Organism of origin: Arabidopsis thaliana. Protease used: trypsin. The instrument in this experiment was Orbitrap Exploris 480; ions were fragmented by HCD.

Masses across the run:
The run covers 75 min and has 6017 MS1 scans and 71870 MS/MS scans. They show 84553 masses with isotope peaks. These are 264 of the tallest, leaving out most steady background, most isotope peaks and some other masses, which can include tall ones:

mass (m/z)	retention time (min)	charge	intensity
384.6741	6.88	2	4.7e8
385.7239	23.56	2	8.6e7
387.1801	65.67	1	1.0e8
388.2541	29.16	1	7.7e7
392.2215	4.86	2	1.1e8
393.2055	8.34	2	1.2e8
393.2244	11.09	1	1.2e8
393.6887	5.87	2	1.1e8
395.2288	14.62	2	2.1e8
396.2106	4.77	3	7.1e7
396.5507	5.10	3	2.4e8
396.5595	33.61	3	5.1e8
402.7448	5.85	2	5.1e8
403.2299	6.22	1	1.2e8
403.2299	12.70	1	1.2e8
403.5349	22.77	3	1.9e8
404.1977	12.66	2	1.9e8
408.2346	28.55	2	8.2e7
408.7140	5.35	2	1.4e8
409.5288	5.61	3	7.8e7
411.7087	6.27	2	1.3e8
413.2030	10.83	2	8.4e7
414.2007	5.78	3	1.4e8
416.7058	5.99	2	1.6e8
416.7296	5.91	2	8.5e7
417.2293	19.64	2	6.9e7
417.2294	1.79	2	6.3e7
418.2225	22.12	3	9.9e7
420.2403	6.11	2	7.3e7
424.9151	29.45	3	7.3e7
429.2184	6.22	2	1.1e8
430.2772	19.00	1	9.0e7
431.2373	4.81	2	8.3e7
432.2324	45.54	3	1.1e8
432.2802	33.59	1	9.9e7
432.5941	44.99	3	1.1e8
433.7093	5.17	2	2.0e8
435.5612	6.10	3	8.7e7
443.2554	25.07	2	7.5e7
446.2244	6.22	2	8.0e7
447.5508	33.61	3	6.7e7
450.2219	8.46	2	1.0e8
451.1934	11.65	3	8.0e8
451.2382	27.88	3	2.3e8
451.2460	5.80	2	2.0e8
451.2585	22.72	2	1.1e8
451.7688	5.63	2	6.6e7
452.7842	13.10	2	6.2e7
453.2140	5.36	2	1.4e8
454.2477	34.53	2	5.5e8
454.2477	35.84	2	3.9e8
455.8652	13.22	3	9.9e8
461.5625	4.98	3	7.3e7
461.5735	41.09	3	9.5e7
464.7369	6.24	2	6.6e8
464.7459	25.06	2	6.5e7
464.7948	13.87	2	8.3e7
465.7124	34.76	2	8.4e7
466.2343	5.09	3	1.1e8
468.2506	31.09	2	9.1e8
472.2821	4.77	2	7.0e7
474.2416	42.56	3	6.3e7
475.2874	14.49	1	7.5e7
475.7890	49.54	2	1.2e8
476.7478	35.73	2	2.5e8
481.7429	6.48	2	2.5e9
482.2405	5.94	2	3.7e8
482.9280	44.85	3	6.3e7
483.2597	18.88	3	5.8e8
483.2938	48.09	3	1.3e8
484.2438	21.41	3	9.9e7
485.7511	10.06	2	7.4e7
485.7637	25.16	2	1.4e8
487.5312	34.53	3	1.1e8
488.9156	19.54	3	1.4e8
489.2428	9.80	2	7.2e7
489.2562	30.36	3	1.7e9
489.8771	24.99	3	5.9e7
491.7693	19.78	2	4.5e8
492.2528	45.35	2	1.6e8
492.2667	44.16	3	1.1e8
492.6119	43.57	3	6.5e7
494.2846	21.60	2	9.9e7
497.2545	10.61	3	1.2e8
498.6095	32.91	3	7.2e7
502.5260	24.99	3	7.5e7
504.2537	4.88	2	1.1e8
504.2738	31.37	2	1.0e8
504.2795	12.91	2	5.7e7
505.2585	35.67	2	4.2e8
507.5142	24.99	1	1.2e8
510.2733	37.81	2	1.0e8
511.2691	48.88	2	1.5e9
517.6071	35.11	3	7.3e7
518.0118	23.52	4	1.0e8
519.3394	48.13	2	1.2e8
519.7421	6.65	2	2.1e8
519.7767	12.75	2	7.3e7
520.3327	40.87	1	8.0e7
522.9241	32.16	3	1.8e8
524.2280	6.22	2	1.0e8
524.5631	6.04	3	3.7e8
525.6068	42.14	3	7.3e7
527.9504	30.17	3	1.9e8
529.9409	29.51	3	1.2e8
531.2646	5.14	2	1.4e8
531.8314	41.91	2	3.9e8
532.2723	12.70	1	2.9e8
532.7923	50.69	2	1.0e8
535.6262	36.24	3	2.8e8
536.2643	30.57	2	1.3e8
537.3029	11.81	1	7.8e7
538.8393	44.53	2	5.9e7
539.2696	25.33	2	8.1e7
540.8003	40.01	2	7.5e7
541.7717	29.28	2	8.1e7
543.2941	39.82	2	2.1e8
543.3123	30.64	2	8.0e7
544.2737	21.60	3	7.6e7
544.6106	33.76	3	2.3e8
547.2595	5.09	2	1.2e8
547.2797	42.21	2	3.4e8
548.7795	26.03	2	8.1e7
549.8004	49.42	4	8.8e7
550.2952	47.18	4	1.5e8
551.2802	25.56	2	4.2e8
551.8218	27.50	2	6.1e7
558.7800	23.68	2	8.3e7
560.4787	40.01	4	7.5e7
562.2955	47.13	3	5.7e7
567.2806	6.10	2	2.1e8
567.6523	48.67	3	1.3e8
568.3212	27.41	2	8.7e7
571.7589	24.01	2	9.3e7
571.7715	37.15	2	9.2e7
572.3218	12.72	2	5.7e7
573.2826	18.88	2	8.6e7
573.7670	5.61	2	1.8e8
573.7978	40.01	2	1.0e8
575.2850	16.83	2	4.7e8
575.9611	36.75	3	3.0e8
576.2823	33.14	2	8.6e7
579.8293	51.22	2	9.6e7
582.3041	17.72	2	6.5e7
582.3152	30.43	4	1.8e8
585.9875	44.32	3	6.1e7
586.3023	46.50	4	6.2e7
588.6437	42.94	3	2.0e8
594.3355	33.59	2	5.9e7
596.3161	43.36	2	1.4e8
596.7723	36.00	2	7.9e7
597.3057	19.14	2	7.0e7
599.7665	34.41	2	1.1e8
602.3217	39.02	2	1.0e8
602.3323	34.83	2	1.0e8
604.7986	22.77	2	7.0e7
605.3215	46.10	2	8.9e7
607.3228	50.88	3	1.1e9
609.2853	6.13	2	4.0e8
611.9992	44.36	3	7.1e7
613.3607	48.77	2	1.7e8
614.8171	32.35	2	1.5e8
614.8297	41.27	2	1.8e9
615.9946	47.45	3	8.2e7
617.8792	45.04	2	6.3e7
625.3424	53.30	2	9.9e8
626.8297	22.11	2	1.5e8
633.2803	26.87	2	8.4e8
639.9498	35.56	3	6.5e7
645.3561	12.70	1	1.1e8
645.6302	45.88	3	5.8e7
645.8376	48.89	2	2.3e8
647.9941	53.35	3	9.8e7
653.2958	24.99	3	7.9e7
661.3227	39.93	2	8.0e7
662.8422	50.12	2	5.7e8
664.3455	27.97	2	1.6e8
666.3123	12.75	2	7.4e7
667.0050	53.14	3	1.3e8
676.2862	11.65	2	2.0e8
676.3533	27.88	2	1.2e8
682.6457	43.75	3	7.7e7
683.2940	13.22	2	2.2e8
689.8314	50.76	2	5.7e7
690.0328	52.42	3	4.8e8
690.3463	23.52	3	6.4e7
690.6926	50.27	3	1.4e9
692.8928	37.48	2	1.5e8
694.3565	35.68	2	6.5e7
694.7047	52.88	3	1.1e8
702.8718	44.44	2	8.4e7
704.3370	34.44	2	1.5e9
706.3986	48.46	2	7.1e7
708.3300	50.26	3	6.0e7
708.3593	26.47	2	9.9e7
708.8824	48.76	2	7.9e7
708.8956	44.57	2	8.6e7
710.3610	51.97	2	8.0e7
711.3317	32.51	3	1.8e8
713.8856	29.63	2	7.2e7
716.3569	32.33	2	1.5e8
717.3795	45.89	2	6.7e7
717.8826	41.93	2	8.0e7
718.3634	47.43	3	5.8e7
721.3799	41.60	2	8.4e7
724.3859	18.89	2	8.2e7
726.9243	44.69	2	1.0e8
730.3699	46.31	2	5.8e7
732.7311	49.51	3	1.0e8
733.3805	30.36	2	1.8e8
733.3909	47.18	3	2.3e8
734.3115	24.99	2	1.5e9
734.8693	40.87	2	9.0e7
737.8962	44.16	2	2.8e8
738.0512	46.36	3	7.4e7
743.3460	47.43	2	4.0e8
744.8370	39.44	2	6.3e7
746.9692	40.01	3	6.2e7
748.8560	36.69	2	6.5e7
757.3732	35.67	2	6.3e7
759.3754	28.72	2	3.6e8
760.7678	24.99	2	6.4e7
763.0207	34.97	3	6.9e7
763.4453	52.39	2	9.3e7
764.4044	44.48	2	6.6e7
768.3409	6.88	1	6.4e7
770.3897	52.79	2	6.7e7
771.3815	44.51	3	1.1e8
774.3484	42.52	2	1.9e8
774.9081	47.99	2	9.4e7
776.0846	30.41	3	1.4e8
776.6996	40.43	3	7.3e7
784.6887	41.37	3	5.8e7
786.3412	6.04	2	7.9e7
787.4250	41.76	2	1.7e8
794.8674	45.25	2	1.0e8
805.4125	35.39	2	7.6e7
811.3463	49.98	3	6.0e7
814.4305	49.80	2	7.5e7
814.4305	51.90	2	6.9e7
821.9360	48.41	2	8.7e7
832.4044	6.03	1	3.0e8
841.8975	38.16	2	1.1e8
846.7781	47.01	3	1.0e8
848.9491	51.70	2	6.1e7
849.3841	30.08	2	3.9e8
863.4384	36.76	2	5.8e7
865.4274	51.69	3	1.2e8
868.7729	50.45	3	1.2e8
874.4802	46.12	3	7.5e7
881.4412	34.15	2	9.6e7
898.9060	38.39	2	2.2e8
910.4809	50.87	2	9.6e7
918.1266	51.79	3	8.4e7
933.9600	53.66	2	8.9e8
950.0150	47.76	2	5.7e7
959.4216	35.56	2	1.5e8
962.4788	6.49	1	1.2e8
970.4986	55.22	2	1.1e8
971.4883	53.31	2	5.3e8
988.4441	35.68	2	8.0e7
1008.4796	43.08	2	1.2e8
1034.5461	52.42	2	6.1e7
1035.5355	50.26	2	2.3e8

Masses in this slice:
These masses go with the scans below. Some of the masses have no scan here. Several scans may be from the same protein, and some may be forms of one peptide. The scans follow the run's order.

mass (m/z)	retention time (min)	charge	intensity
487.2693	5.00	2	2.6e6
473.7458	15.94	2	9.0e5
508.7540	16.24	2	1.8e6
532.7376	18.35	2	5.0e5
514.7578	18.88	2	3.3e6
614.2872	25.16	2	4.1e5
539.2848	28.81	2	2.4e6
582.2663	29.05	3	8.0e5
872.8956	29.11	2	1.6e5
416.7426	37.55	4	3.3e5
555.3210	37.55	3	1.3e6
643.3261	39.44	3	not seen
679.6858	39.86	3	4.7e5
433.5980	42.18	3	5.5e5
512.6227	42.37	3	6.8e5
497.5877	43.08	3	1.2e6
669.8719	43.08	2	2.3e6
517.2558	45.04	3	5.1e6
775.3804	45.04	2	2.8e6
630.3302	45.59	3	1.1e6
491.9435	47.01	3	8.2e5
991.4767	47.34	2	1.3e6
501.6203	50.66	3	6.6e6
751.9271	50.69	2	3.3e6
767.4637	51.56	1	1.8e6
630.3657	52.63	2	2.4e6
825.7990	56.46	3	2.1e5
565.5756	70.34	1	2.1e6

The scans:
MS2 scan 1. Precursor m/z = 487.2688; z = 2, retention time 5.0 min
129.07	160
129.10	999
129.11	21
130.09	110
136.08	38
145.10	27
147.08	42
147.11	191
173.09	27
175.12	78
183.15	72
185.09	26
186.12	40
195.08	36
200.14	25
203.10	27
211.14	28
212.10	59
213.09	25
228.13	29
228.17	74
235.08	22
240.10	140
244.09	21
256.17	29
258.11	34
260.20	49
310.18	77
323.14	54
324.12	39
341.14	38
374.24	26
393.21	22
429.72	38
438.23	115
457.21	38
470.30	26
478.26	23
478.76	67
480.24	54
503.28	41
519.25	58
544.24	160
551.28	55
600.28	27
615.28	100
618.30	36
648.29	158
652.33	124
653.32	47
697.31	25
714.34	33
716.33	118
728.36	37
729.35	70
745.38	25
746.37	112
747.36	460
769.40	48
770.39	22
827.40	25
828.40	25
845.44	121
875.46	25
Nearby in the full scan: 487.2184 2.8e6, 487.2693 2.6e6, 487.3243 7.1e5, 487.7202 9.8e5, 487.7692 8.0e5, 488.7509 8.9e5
Candidates, best first:
#1 KVQDENLK, confident
Interpreted peaks:
ion	m/z
y1-H2O	129.10
y1-NH3	130.09
y1	147.11
b2-NH3	211.14
b2	228.17
y2	260.20
y3	374.24
prec-NH3++	478.76
y4	503.28
b6-NH3	697.31
b6	714.34
y6-H2O	728.36
y6-NH3	729.35
y6	746.37
y7	845.44

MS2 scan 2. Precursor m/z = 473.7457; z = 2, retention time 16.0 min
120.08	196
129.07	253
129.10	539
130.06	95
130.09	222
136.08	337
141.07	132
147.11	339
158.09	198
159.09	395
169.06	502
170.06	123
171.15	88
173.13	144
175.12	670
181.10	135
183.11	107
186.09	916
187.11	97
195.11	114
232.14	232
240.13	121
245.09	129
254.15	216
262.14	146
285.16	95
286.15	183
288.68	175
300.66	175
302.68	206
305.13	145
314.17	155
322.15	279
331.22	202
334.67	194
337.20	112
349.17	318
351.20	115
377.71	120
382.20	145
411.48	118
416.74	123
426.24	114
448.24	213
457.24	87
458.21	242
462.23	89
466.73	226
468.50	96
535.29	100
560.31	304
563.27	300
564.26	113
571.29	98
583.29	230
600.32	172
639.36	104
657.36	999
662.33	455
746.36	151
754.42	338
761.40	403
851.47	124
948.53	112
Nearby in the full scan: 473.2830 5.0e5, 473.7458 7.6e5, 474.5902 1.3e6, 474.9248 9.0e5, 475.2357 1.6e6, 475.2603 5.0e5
Candidates, best first:
#1 GQVVDVSDK, confident
Interpreted peaks:
ion	m/z
y1-H2O	129.10
y1-NH3	130.09
y1	147.11
a2	158.09
b2-NH3	169.06
b2	186.09
y2	262.14
b3	285.16
internal-VVD	314.17
y3	349.17
y4	448.24
y5	563.27
y6	662.33
y7	761.40
Likely also present: M[Oxidation]PTKPPPPSQAVR (3+, m/z 474.59): y1 175.12, b2 245.09, y5 560.31, b5 571.29, y6 657.36, y7 754.42, y8 851.47, y9 948.53

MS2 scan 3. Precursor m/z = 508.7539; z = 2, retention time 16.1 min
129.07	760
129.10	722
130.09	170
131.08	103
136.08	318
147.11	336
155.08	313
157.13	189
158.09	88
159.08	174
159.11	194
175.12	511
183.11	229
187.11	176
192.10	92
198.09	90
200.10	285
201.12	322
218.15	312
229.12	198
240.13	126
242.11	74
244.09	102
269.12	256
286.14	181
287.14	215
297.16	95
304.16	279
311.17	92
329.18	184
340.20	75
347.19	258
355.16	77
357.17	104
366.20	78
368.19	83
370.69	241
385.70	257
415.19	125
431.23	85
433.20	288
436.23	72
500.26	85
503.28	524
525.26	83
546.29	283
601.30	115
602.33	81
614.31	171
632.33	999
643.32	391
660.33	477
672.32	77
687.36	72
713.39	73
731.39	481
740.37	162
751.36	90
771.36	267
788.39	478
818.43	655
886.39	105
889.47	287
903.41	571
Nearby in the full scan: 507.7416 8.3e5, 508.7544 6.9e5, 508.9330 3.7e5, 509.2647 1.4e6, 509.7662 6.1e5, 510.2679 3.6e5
Candidates, best first:
#1 LDQNIEER, confident
Interpreted peaks:
ion	m/z
y1-NH3	158.09
y1	175.12
a2	201.12
b2	229.12
y2-NH3	287.14
y2	304.16
a3	329.18
b3	357.17
y6-H2O++	385.70
y3-H2O	415.19
y3	433.20
y4	546.29
y5	660.33
y6-NH3	771.36
y6	788.39
y7-NH3	886.39
y7	903.41
Likely also present: GAASVEGVEAK (2+, m/z 509.26): b2 129.07, y1 147.11, b3 200.10, y2 218.15, y3 347.19, y5 503.28, y6 632.33, y7 731.39, y8 818.43

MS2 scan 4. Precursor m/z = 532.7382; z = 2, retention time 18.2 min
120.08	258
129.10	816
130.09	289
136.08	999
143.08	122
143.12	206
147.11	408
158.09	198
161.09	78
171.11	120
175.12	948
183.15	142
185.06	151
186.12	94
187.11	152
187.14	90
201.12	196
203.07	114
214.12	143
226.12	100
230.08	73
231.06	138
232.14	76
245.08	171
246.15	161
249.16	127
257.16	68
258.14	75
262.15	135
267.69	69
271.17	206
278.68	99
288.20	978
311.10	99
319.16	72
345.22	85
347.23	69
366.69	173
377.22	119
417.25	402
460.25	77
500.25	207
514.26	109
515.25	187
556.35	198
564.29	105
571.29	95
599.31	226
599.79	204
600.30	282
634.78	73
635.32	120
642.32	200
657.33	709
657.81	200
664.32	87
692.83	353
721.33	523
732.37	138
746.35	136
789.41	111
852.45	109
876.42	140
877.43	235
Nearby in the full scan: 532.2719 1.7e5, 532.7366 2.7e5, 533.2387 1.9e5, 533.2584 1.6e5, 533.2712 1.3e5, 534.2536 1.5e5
Candidates, best first:
#1 DDLGGM[Oxidation]DVAR, confident
Interpreted peaks:
ion	m/z
y1-NH3	158.09
y1	175.12
a2	203.07
b2	231.06
y2	246.15
y3	345.22
y4	460.25
y7-CH4SO	657.33
y6	664.32
y7	721.33

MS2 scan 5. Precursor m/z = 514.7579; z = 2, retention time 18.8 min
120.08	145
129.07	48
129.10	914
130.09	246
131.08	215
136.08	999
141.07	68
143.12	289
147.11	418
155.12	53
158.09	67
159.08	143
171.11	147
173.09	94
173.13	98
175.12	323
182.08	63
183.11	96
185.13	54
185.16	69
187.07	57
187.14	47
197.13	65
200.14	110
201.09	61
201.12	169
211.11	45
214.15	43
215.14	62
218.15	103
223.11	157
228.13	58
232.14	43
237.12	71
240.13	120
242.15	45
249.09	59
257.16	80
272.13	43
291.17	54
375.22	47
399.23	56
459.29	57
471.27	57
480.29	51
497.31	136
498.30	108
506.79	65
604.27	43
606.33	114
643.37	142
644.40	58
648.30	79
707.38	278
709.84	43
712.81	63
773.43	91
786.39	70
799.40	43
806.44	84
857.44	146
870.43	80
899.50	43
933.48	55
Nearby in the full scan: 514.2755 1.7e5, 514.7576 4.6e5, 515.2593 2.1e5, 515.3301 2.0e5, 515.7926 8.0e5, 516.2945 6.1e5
Candidates, best first:
#1 ASYTM[Oxidation]QLAK, confident
Interpreted peaks:
ion	m/z
y1-H2O	129.10
y1-NH3	130.09
a2	131.08
immonium Y	136.08
b2-H2O	141.07
y1	147.11
b2	159.08
y2-H2O	200.14
y2-NH3	201.12
y2	218.15
y4	459.29
y5	606.33
y6-CH4SO	643.37
y6	707.38
y7-CH4SO	806.44
y7	870.43

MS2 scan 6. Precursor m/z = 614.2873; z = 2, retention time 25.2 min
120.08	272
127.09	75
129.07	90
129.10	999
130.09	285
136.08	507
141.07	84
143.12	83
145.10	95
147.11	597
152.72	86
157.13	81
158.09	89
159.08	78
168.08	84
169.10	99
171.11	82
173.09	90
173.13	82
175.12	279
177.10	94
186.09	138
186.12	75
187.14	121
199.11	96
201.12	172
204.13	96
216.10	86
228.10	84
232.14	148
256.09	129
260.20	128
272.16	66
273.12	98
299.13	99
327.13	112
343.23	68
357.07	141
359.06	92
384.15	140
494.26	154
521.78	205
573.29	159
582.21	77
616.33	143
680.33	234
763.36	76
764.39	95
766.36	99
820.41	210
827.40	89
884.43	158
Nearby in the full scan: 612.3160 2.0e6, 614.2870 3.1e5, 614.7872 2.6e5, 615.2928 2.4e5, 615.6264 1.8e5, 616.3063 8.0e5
Candidates, best first:
#1 QGSAGFADSM[Oxidation]LK, confident
Interpreted peaks:
ion	m/z
immonium F	120.08
y1-H2O	129.10
y1-NH3	130.09
y1	147.11
a2	158.09
b2-H2O	168.08
b2	186.09
internal-GSA	216.10
b3-NH3	256.09
y2	260.20
b3	273.12
b4-NH3	327.13
b5-NH3	384.15
y4	494.26
y6-CH4SO	616.33
y6	680.33
y7	827.40
y8	884.43

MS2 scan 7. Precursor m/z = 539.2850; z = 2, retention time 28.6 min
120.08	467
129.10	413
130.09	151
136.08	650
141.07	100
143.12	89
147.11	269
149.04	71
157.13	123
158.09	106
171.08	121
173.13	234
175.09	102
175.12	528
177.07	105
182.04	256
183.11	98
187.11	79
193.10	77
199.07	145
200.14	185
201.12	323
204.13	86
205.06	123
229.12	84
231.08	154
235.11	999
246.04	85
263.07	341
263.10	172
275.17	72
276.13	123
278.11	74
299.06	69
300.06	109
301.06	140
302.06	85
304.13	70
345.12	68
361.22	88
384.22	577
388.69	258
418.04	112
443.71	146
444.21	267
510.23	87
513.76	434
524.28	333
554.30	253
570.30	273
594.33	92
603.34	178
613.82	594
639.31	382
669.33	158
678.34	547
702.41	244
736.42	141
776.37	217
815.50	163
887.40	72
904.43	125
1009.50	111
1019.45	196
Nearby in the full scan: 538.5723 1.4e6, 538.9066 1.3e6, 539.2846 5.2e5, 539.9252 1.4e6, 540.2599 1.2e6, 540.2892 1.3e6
Candidates, best first:
#1 DM[Oxidation]IVTNLGAK, leaning
Interpreted peaks:
ion	m/z
y1-H2O	129.10
y1-NH3	130.09
y1	147.11
b2-CH4SO	199.07
y2-H2O	200.14
y2-NH3	201.12
b2	263.07
y3	275.17
y6	603.34
y7	702.41
y8	815.50

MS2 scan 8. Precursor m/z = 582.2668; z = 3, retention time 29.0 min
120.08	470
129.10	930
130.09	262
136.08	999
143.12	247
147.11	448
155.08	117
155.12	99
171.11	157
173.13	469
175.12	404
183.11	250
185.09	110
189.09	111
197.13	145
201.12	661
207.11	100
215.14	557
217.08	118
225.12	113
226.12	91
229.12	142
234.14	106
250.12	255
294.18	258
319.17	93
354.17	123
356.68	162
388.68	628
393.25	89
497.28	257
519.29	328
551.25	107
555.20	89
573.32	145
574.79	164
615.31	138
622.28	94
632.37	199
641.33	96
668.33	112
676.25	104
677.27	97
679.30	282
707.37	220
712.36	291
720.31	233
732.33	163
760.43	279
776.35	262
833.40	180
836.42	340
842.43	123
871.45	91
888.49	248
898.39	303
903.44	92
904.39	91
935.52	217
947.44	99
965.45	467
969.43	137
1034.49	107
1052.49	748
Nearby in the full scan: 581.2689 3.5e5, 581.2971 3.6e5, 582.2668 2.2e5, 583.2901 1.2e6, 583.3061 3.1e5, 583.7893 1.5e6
Candidates, best first:
#1 KSFAFDSDAPGAGM[Oxidation]AEK, fairly confident
Interpreted peaks:
ion	m/z
immonium F	120.08
y1-H2O	129.10
y1-NH3	130.09
y1	147.11
y8-CH4SO++	356.68
y8++	388.68
y5	551.25
y7-CH4SO	615.31
y6	622.28
y7	679.30
y8-CH4SO	712.36
y8	776.35
b8	898.39
b9	969.43

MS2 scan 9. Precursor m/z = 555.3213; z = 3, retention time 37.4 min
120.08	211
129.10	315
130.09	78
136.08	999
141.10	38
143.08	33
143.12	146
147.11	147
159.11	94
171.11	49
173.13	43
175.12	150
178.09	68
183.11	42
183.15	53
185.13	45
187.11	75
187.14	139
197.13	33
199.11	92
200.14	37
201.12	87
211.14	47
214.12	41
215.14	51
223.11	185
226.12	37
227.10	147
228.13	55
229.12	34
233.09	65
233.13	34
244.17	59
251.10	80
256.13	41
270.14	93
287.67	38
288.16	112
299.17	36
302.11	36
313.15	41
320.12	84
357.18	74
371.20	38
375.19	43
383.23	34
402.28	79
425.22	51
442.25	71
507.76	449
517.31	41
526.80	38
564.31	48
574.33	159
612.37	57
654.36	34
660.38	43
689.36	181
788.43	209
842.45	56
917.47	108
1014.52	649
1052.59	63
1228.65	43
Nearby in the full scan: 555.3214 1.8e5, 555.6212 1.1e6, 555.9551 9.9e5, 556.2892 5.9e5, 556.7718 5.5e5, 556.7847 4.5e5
Candidates, best first:
#1 KADLAIPITSHASLAR, fairly confident
Interpreted peaks:
ion	m/z
y1	175.12
b2-NH3	183.11
b2	200.14
y7++	371.20
y5	517.31
y10++	526.80
b11++	574.33
b6	612.37
y6	654.36
y8	842.45
y10	1052.59

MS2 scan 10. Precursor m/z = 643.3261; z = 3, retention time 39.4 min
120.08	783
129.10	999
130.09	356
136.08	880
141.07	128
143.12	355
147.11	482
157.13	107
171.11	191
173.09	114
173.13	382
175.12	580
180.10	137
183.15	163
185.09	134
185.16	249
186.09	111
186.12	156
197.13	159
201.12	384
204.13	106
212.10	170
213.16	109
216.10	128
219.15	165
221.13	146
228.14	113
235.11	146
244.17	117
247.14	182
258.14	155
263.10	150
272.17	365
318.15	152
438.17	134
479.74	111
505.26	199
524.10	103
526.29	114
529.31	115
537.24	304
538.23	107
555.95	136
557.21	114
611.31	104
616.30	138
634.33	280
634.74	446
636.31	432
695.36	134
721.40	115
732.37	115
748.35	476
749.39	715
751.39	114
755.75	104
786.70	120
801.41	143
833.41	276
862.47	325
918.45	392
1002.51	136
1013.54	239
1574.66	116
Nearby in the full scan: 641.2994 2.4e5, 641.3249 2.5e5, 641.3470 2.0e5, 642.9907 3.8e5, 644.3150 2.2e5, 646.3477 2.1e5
Candidates, best first:
#1 NADHVVLIM[Oxidation]GLDQTQEK via the M+1 peak, confident
Interpreted peaks:
ion	m/z
y1-H2O	129.10
y1-NH3	130.09
y1	147.11
b2	186.09
y2-H2O	258.14
internal-IM[Oxidation]G	318.15
b4	438.17
y4	505.26
b5	537.24
y5-NH3	616.30
b6	636.31
b7-NH3	732.37
y6	748.35
b7	749.39
b8	862.47
y8	918.45

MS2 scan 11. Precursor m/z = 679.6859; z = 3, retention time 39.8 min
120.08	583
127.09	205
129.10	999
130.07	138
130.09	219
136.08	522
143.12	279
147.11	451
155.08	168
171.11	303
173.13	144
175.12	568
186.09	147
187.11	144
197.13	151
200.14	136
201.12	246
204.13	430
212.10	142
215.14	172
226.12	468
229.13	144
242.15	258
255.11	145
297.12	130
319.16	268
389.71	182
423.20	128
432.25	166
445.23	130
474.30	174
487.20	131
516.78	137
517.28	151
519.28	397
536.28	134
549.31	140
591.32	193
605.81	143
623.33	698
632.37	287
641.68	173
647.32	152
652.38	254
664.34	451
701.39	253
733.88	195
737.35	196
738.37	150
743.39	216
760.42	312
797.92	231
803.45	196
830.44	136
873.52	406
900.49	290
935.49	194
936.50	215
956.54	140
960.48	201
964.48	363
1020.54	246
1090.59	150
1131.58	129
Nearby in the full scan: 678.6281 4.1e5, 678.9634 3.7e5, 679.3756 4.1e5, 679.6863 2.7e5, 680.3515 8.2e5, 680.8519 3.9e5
Candidates, best first:
#1 NIHALDPQAIPTTAAM[Oxidation]ASAK, fairly confident
Interpreted peaks:
ion	m/z
y1-H2O	129.10
y1-NH3	130.09
y1	147.11
a2	200.14
y2-NH3	201.12
b8++	445.23
b5	549.31
b6-NH3	647.32
b6	664.34
b7-H2O	743.39
b9	960.48
y10	964.48
y12-NH3	1131.58

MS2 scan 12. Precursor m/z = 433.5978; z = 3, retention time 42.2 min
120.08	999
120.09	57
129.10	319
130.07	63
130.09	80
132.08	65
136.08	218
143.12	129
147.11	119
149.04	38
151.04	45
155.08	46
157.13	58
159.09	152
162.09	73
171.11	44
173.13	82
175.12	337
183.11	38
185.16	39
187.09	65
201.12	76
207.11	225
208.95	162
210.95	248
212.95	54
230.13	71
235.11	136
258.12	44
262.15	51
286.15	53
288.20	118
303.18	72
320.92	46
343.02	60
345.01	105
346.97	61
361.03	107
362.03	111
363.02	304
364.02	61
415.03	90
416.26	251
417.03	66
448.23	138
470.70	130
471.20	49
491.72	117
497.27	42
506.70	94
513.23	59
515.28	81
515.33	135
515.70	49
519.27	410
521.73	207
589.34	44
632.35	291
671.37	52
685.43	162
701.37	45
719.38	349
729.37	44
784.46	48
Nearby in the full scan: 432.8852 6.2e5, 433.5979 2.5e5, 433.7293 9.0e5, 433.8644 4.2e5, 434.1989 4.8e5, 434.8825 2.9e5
Candidates, best first:
#1 KDATVVGLVLQR, confident
Interpreted peaks:
ion	m/z
y1	175.12
y2-NH3	286.15
y2	303.18
y3	416.26
b5-H2O	497.27
b5	515.28
y4	515.33
b7	671.37
y6	685.43
b8	784.46

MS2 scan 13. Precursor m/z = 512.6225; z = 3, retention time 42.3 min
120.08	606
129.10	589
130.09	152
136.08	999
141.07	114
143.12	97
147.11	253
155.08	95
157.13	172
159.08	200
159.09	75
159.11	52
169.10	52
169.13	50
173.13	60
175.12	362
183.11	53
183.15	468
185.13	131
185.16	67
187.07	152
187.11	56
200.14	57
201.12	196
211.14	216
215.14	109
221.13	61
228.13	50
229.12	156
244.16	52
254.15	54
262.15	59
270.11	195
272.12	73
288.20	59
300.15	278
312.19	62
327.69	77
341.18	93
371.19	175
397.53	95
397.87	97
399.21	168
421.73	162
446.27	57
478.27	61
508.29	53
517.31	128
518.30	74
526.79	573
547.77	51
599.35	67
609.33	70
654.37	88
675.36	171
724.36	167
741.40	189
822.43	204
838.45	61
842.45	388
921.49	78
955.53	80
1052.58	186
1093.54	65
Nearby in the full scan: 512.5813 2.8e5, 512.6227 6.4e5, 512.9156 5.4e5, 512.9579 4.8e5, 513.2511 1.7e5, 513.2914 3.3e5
Against scan 9, this peptide measures about 128.10 Da lighter. The peaks in common include scan 9's y1, y5, y6, y8, y10 and y10++.
Candidates, best first:
#1 ADLAIPITSHASLAR, confident
Interpreted peaks:
ion	m/z
a2	159.08
y1	175.12
b2	187.07
b3	300.15
internal-PIT	312.19
y6++	327.69
b4	371.19
y8++	421.73
y4	446.27
y9++	478.27
y5	517.31
y10++	526.79
y6	654.37
y7	741.40
y8	842.45
y9	955.53
y10	1052.58

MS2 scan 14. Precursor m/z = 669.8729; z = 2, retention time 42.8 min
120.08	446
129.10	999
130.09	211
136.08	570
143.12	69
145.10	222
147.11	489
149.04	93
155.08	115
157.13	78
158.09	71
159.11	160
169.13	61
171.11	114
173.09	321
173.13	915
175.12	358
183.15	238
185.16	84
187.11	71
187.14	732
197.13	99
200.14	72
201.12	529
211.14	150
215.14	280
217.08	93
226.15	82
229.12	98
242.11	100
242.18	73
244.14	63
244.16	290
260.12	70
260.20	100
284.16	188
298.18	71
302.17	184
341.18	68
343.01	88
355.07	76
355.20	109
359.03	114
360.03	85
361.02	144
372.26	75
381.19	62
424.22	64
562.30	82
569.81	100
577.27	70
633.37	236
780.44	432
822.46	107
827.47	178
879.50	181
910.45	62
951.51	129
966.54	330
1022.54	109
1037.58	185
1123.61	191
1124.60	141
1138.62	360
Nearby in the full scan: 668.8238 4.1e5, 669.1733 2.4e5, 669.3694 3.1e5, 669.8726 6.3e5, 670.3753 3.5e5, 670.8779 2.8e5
Candidates, best first:
#1 SITASVFGGFKPK, confident
Interpreted peaks:
ion	m/z
immonium F	120.08
y1-H2O	129.10
y1-NH3	130.09
internal-TA-CO	145.10
y1	147.11
internal-TA-H2O	155.08
internal-SV-CO	159.11
internal-TA	173.09
a2	173.13
internal-SV	187.11
internal-IT-CO	187.14
internal-IT-H2O	197.13
b2	201.12
internal-IT	215.14
y2-H2O	226.15
internal-TAS-H2O	242.11
y2	244.16
internal-TAS	260.12
b3-H2O	284.16
b3	302.17
b4-H2O	355.20
y3	372.26
y11++	569.81
y6	633.37
y7	780.44
y8	879.50
y9	966.54
y10	1037.58
y11	1138.62

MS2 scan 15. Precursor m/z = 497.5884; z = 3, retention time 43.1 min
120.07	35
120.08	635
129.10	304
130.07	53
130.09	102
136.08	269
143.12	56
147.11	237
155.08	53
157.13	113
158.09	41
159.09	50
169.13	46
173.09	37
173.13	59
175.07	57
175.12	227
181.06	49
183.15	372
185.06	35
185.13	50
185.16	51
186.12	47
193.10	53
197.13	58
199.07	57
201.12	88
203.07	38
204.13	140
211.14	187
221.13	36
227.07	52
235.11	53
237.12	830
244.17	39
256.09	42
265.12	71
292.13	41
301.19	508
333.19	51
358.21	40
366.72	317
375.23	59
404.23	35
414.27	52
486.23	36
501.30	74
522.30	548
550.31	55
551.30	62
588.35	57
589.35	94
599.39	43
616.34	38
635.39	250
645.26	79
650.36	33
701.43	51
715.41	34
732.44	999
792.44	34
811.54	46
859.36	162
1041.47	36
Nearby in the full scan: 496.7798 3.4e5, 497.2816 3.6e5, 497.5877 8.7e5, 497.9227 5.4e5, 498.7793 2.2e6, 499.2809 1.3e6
Candidates, best first:
#1 EDFDRVDLSLPGK, confident
Interpreted peaks:
ion	m/z
immonium F	120.08
y1-H2O	129.10
y1-NH3	130.09
y1	147.11
y2-H2O	186.12
y2	204.13
b2-H2O	227.07
y3	301.19
y4	414.27
internal-DRVD	486.23
y5	501.30
y10++	550.31
b5-H2O	645.26
b7-H2O	859.36

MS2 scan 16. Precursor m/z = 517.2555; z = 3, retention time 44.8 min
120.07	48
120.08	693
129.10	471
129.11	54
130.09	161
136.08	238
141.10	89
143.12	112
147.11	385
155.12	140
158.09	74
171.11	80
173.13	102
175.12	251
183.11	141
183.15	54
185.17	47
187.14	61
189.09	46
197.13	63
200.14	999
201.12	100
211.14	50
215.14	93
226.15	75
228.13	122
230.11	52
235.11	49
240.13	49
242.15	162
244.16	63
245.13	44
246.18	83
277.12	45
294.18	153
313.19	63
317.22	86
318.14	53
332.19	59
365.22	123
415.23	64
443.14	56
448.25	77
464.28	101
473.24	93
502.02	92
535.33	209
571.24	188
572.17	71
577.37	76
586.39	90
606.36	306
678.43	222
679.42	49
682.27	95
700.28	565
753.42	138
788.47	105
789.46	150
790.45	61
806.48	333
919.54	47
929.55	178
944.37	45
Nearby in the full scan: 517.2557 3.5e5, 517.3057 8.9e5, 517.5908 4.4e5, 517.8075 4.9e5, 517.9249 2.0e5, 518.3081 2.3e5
Candidates, best first:
#1 KPDDDEPFAGLAFK, confident
Interpreted peaks:
ion	m/z
immonium F	120.08
y1-H2O	129.10
y1-NH3	130.09
y1	147.11
y3++	183.11
b2	226.15
internal-AGL	242.15
b5-H2O++	277.12
y2	294.18
a3	313.19
internal-LAF	332.19
y3	365.22
internal-PDDD	443.14
y5	535.33
b5	571.24
y6	606.36
b6-H2O	682.27
b6	700.28
y7	753.42
Likely also present: NIQTLFAVK (2+, m/z 517.31): b2 228.13, y2 246.18, y3 317.22, y4 464.28, y5 577.37, y7 806.48

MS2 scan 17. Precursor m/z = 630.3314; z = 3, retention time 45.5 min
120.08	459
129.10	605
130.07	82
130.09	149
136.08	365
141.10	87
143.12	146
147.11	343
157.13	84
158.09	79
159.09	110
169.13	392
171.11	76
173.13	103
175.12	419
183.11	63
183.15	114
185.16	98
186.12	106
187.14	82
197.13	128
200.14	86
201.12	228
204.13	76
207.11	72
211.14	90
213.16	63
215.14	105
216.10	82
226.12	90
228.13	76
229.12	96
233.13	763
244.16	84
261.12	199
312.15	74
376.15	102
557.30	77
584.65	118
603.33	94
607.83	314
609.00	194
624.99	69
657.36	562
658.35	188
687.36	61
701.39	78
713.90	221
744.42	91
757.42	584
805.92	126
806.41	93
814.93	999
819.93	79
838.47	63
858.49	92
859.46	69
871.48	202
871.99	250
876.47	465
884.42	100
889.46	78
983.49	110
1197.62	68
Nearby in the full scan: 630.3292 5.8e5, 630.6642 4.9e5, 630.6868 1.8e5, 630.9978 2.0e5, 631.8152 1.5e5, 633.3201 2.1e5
Candidates, best first:
#1 M[Oxidation]LDSIVTLVSRPEQER, confident
Interpreted peaks:
ion	m/z
y1-NH3	158.09
internal-SI-CO	173.13
y1	175.12
internal-SI-H2O	183.11
internal-IV-CO	185.16
internal-TL-CO	187.14
b2-CH4SO	197.13
internal-SI	201.12
internal-IV	213.16
internal-TL	215.14
internal-LD	229.12
a2	233.13
b2	261.12
b3-CH4SO	312.15
b3	376.15
y9++	557.30
y10++	607.83
prec-CH4SO+++	609.00
y11++	657.36
y12++	713.90
y13++	757.42
y14-H2O++	805.92
y14-NH3++	806.41
y14++	814.93
y15++	871.48
y15++ isotope	871.99
y7-NH3	884.42
y8-NH3	983.49
y10-NH3	1197.62

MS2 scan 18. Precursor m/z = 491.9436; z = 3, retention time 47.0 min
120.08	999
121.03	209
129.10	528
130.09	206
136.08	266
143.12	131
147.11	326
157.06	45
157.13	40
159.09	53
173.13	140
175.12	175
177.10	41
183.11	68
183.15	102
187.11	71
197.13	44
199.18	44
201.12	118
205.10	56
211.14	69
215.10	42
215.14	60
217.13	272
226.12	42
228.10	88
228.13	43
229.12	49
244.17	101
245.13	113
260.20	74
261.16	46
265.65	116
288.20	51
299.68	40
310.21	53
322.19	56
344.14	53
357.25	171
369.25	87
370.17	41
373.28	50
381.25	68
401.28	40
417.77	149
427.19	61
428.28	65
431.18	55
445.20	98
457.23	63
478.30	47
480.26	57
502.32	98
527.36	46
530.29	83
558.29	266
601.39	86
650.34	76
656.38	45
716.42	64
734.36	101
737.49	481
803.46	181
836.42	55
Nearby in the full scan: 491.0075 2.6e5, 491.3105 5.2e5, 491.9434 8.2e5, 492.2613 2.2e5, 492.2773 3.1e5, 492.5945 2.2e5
Candidates, best first:
#1 GSDKGILSDVELLK, confident
Interpreted peaks:
ion	m/z
y1-H2O	129.10
y1-NH3	130.09
y1	147.11
y2	260.20
internal-DVE	344.14
b4-H2O	370.17
y3	373.28
b5-H2O	427.19
internal-SDVE	431.18
b5	445.20
internal-DVEL	457.23
y4	502.32
a6	530.29
b6	558.29
y5	601.39
y12-H2O++	656.38
y6	716.42
y7	803.46

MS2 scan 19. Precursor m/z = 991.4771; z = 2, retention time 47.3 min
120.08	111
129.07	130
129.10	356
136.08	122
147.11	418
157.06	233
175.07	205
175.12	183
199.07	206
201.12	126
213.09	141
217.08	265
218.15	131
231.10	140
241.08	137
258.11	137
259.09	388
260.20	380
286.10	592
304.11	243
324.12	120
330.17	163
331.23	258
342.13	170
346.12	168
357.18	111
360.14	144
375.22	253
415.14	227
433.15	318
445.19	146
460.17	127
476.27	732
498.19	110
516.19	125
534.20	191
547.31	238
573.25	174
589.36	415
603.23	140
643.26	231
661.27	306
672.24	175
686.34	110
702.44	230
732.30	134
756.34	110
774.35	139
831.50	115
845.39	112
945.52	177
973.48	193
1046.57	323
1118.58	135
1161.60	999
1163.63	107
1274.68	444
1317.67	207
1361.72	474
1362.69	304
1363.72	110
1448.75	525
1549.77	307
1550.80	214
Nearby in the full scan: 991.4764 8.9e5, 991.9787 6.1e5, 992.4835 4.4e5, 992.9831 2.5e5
Candidates, best first: unassigned

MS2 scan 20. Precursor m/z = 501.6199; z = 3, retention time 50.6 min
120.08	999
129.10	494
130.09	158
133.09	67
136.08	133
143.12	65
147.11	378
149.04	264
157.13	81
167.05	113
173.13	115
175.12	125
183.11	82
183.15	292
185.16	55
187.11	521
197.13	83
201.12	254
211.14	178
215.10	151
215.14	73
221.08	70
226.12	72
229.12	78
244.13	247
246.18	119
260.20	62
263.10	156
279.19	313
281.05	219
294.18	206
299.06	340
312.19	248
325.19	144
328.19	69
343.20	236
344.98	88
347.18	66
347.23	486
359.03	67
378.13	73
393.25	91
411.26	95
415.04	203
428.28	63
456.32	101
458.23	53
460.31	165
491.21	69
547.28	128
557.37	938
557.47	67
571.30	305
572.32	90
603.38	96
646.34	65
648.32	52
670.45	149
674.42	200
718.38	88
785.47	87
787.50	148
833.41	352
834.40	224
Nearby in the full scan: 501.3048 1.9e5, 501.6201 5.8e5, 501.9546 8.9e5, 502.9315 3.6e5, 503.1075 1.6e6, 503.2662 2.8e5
Candidates, best first:
#1 DKVIDFDLPITVK, confident
Interpreted peaks:
ion	m/z
immonium F	120.08
y1-H2O	129.10
y1-NH3	130.09
y1	147.11
internal-TV-CO	173.13
internal-TV-H2O	183.11
internal-LP-CO	183.15
internal-IT-H2O	197.13
internal-TV	201.12
internal-LP	211.14
internal-IT	215.14
b2-H2O	226.12
internal-ID	229.12
b2	244.13
y2	246.18
internal-DF	263.10
y5++	279.19
internal-PIT-H2O	294.18
internal-PIT	312.19
b3-H2O	325.19
internal-VID	328.19
b3	343.20
y3	347.23
internal-DFD	378.13
internal-PITV	411.26
y4	460.31
internal-IDFD	491.21
y5	557.37
b5	571.30
y10-NH3++	572.32
y6	670.45
b6	718.38
y7	785.47
b7	833.41

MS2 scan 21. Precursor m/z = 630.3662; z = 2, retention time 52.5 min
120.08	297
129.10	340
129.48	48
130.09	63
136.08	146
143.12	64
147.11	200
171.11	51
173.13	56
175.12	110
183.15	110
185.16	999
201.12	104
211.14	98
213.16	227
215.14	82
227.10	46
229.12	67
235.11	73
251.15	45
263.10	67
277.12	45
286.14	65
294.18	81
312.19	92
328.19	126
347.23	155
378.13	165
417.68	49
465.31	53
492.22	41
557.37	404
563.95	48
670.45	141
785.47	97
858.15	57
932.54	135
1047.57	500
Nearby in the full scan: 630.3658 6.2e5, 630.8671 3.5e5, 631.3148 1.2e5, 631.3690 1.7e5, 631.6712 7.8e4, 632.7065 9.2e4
Relative to scan 20, the neutral mass is about 243.12 Da lighter. The peaks in common include scan 20's y1, y3, y5, y6 and y7. Moved by the same mass: that scan's b5 to 328.19 (b3 here).
Candidates, best first:
#1 VIDFDLPITVK, confident
Interpreted peaks:
ion	m/z
immonium F	120.08
y1-H2O	129.10
y1-NH3	130.09
y1	147.11
internal-TV-CO	173.13
internal-LP-CO	183.15
a2	185.16
internal-TV	201.12
internal-LP	211.14
b2	213.16
internal-IT	215.14
internal-ID	229.12
internal-DF-CO	235.11
internal-DF	263.10
internal-PIT-H2O	294.18
internal-PIT	312.19
b3	328.19
y3	347.23
internal-DFD	378.13
y5	557.37
y6	670.45
y7	785.47
y8	932.54
y9	1047.57

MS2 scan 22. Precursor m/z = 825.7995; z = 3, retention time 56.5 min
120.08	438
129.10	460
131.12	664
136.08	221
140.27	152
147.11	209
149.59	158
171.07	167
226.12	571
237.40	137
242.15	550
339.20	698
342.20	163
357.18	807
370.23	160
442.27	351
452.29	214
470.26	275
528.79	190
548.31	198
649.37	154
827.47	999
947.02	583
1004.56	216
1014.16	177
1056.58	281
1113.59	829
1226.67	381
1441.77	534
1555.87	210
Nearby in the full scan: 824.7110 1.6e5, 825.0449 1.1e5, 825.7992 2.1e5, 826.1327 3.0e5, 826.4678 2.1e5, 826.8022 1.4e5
Candidates, best first:
#1 LQDILPQIISQLGPDNLDNLKK, fairly confident
Interpreted peaks:
ion	m/z
y1-H2O	129.10
y1	147.11
internal-PQ	226.12
b2	242.15
internal-LPQ	339.20
internal-DIL	342.20
b3	357.18
a4	442.27
internal-ILPQ	452.29
b4	470.26
y9++	528.79
y7-NH3	827.47
y17++	947.02
y9	1056.58
y10	1113.59
y11	1226.67
y13	1441.77

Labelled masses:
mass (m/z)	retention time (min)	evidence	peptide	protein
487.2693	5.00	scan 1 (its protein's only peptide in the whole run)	KVQDENLK	ABCB28 (rests on one peptide)
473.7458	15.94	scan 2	GQVVDVSDK	CHLH
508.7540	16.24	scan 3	LDQNIEER	Homoserine dehydrogenase (F4K6Y9)
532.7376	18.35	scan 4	DDLGGM[Oxidation]DVAR	Homoserine dehydrogenase (F4K6Y9)
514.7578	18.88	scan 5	ASYTM[Oxidation]QLAK	CPEFG
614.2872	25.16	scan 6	QGSAGFADSM[Oxidation]LK	CHLH
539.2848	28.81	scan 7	DM[Oxidation]IVTNLGAK (uncertain)	CPEFG, if the peptide is right
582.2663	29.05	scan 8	KSFAFDSDAPGAGM[Oxidation]AEK	CHLH
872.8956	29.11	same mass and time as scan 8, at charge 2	KSFAFDSDAPGAGM[Oxidation]AEK	CHLH
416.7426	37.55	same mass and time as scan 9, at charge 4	KADLAIPITSHASLAR	FER1
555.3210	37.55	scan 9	KADLAIPITSHASLAR	FER1
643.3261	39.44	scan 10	NADHVVLIM[Oxidation]GLDQTQEK via the M+1 peak	BXL7
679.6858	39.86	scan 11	NIHALDPQAIPTTAAM[Oxidation]ASAK	CHLH
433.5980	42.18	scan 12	KDATVVGLVLQR	CHLH
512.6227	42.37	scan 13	ADLAIPITSHASLAR	FER1
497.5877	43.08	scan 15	EDFDRVDLSLPGK	BXL7
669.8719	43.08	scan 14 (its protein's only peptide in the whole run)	SITASVFGGFKPK	At1g64710 (rests on one peptide)
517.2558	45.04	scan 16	KPDDDEPFAGLAFK	CPEFG
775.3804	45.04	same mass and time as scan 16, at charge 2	KPDDDEPFAGLAFK	CPEFG
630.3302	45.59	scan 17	M[Oxidation]LDSIVTLVSRPEQER	CAS
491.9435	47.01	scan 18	GSDKGILSDVELLK	CHLH
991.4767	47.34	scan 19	unknown	-
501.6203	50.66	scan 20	DKVIDFDLPITVK	Elongation factor P (EF-P) family protein (A0A654F590)
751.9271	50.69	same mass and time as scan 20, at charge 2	DKVIDFDLPITVK	Elongation factor P (EF-P) family protein (A0A654F590)
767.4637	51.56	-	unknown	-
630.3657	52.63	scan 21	VIDFDLPITVK	Elongation factor P (EF-P) family protein (A0A654F590)
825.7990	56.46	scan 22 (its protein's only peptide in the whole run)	LQDILPQIISQLGPDNLDNLKK	At1g73230 (rests on one peptide)
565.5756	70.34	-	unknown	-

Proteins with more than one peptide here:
- Scans 2, 6, 8, 11, 12 and 18: 6 peptides of Magnesium-chelatase subunit ChlH, chloroplastic (CHLH, Q9FNB0). These scans cover residues 205-216, 319-330, 862-875, 897-905, 987-1006 and 1177-1193 of its 1381 residues.
- Scans 3 and 4: 2 peptides of Homoserine dehydrogenase (At5g21060, F4K6Y9). These scans cover residues 231-240 and 286-293 of its 378 residues.
- Scans 5 and 16: 2 peptides of Elongation factor G, chloroplastic (CPEFG, Q9SI75). These scans cover residues 389-402 and 754-762 of its 783 residues. Scan 7 may belong here too.
- Scans 9 and 13: 2 peptides of Ferritin-1, chloroplastic (FER1, Q39101). These scans cover residues 72-87 of its 255 residues.
- Scans 10 and 15: 2 peptides of Probable beta-D-xylosidase 7 (BXL7, Q9SGZ5). These scans cover residues 481-510 of its 767 residues.
- Scans 20 and 21: 2 peptides of Elongation factor P (EF-P) family protein (At3g08740, A0A654F590). These scans cover residues 169-181 of its 236 residues.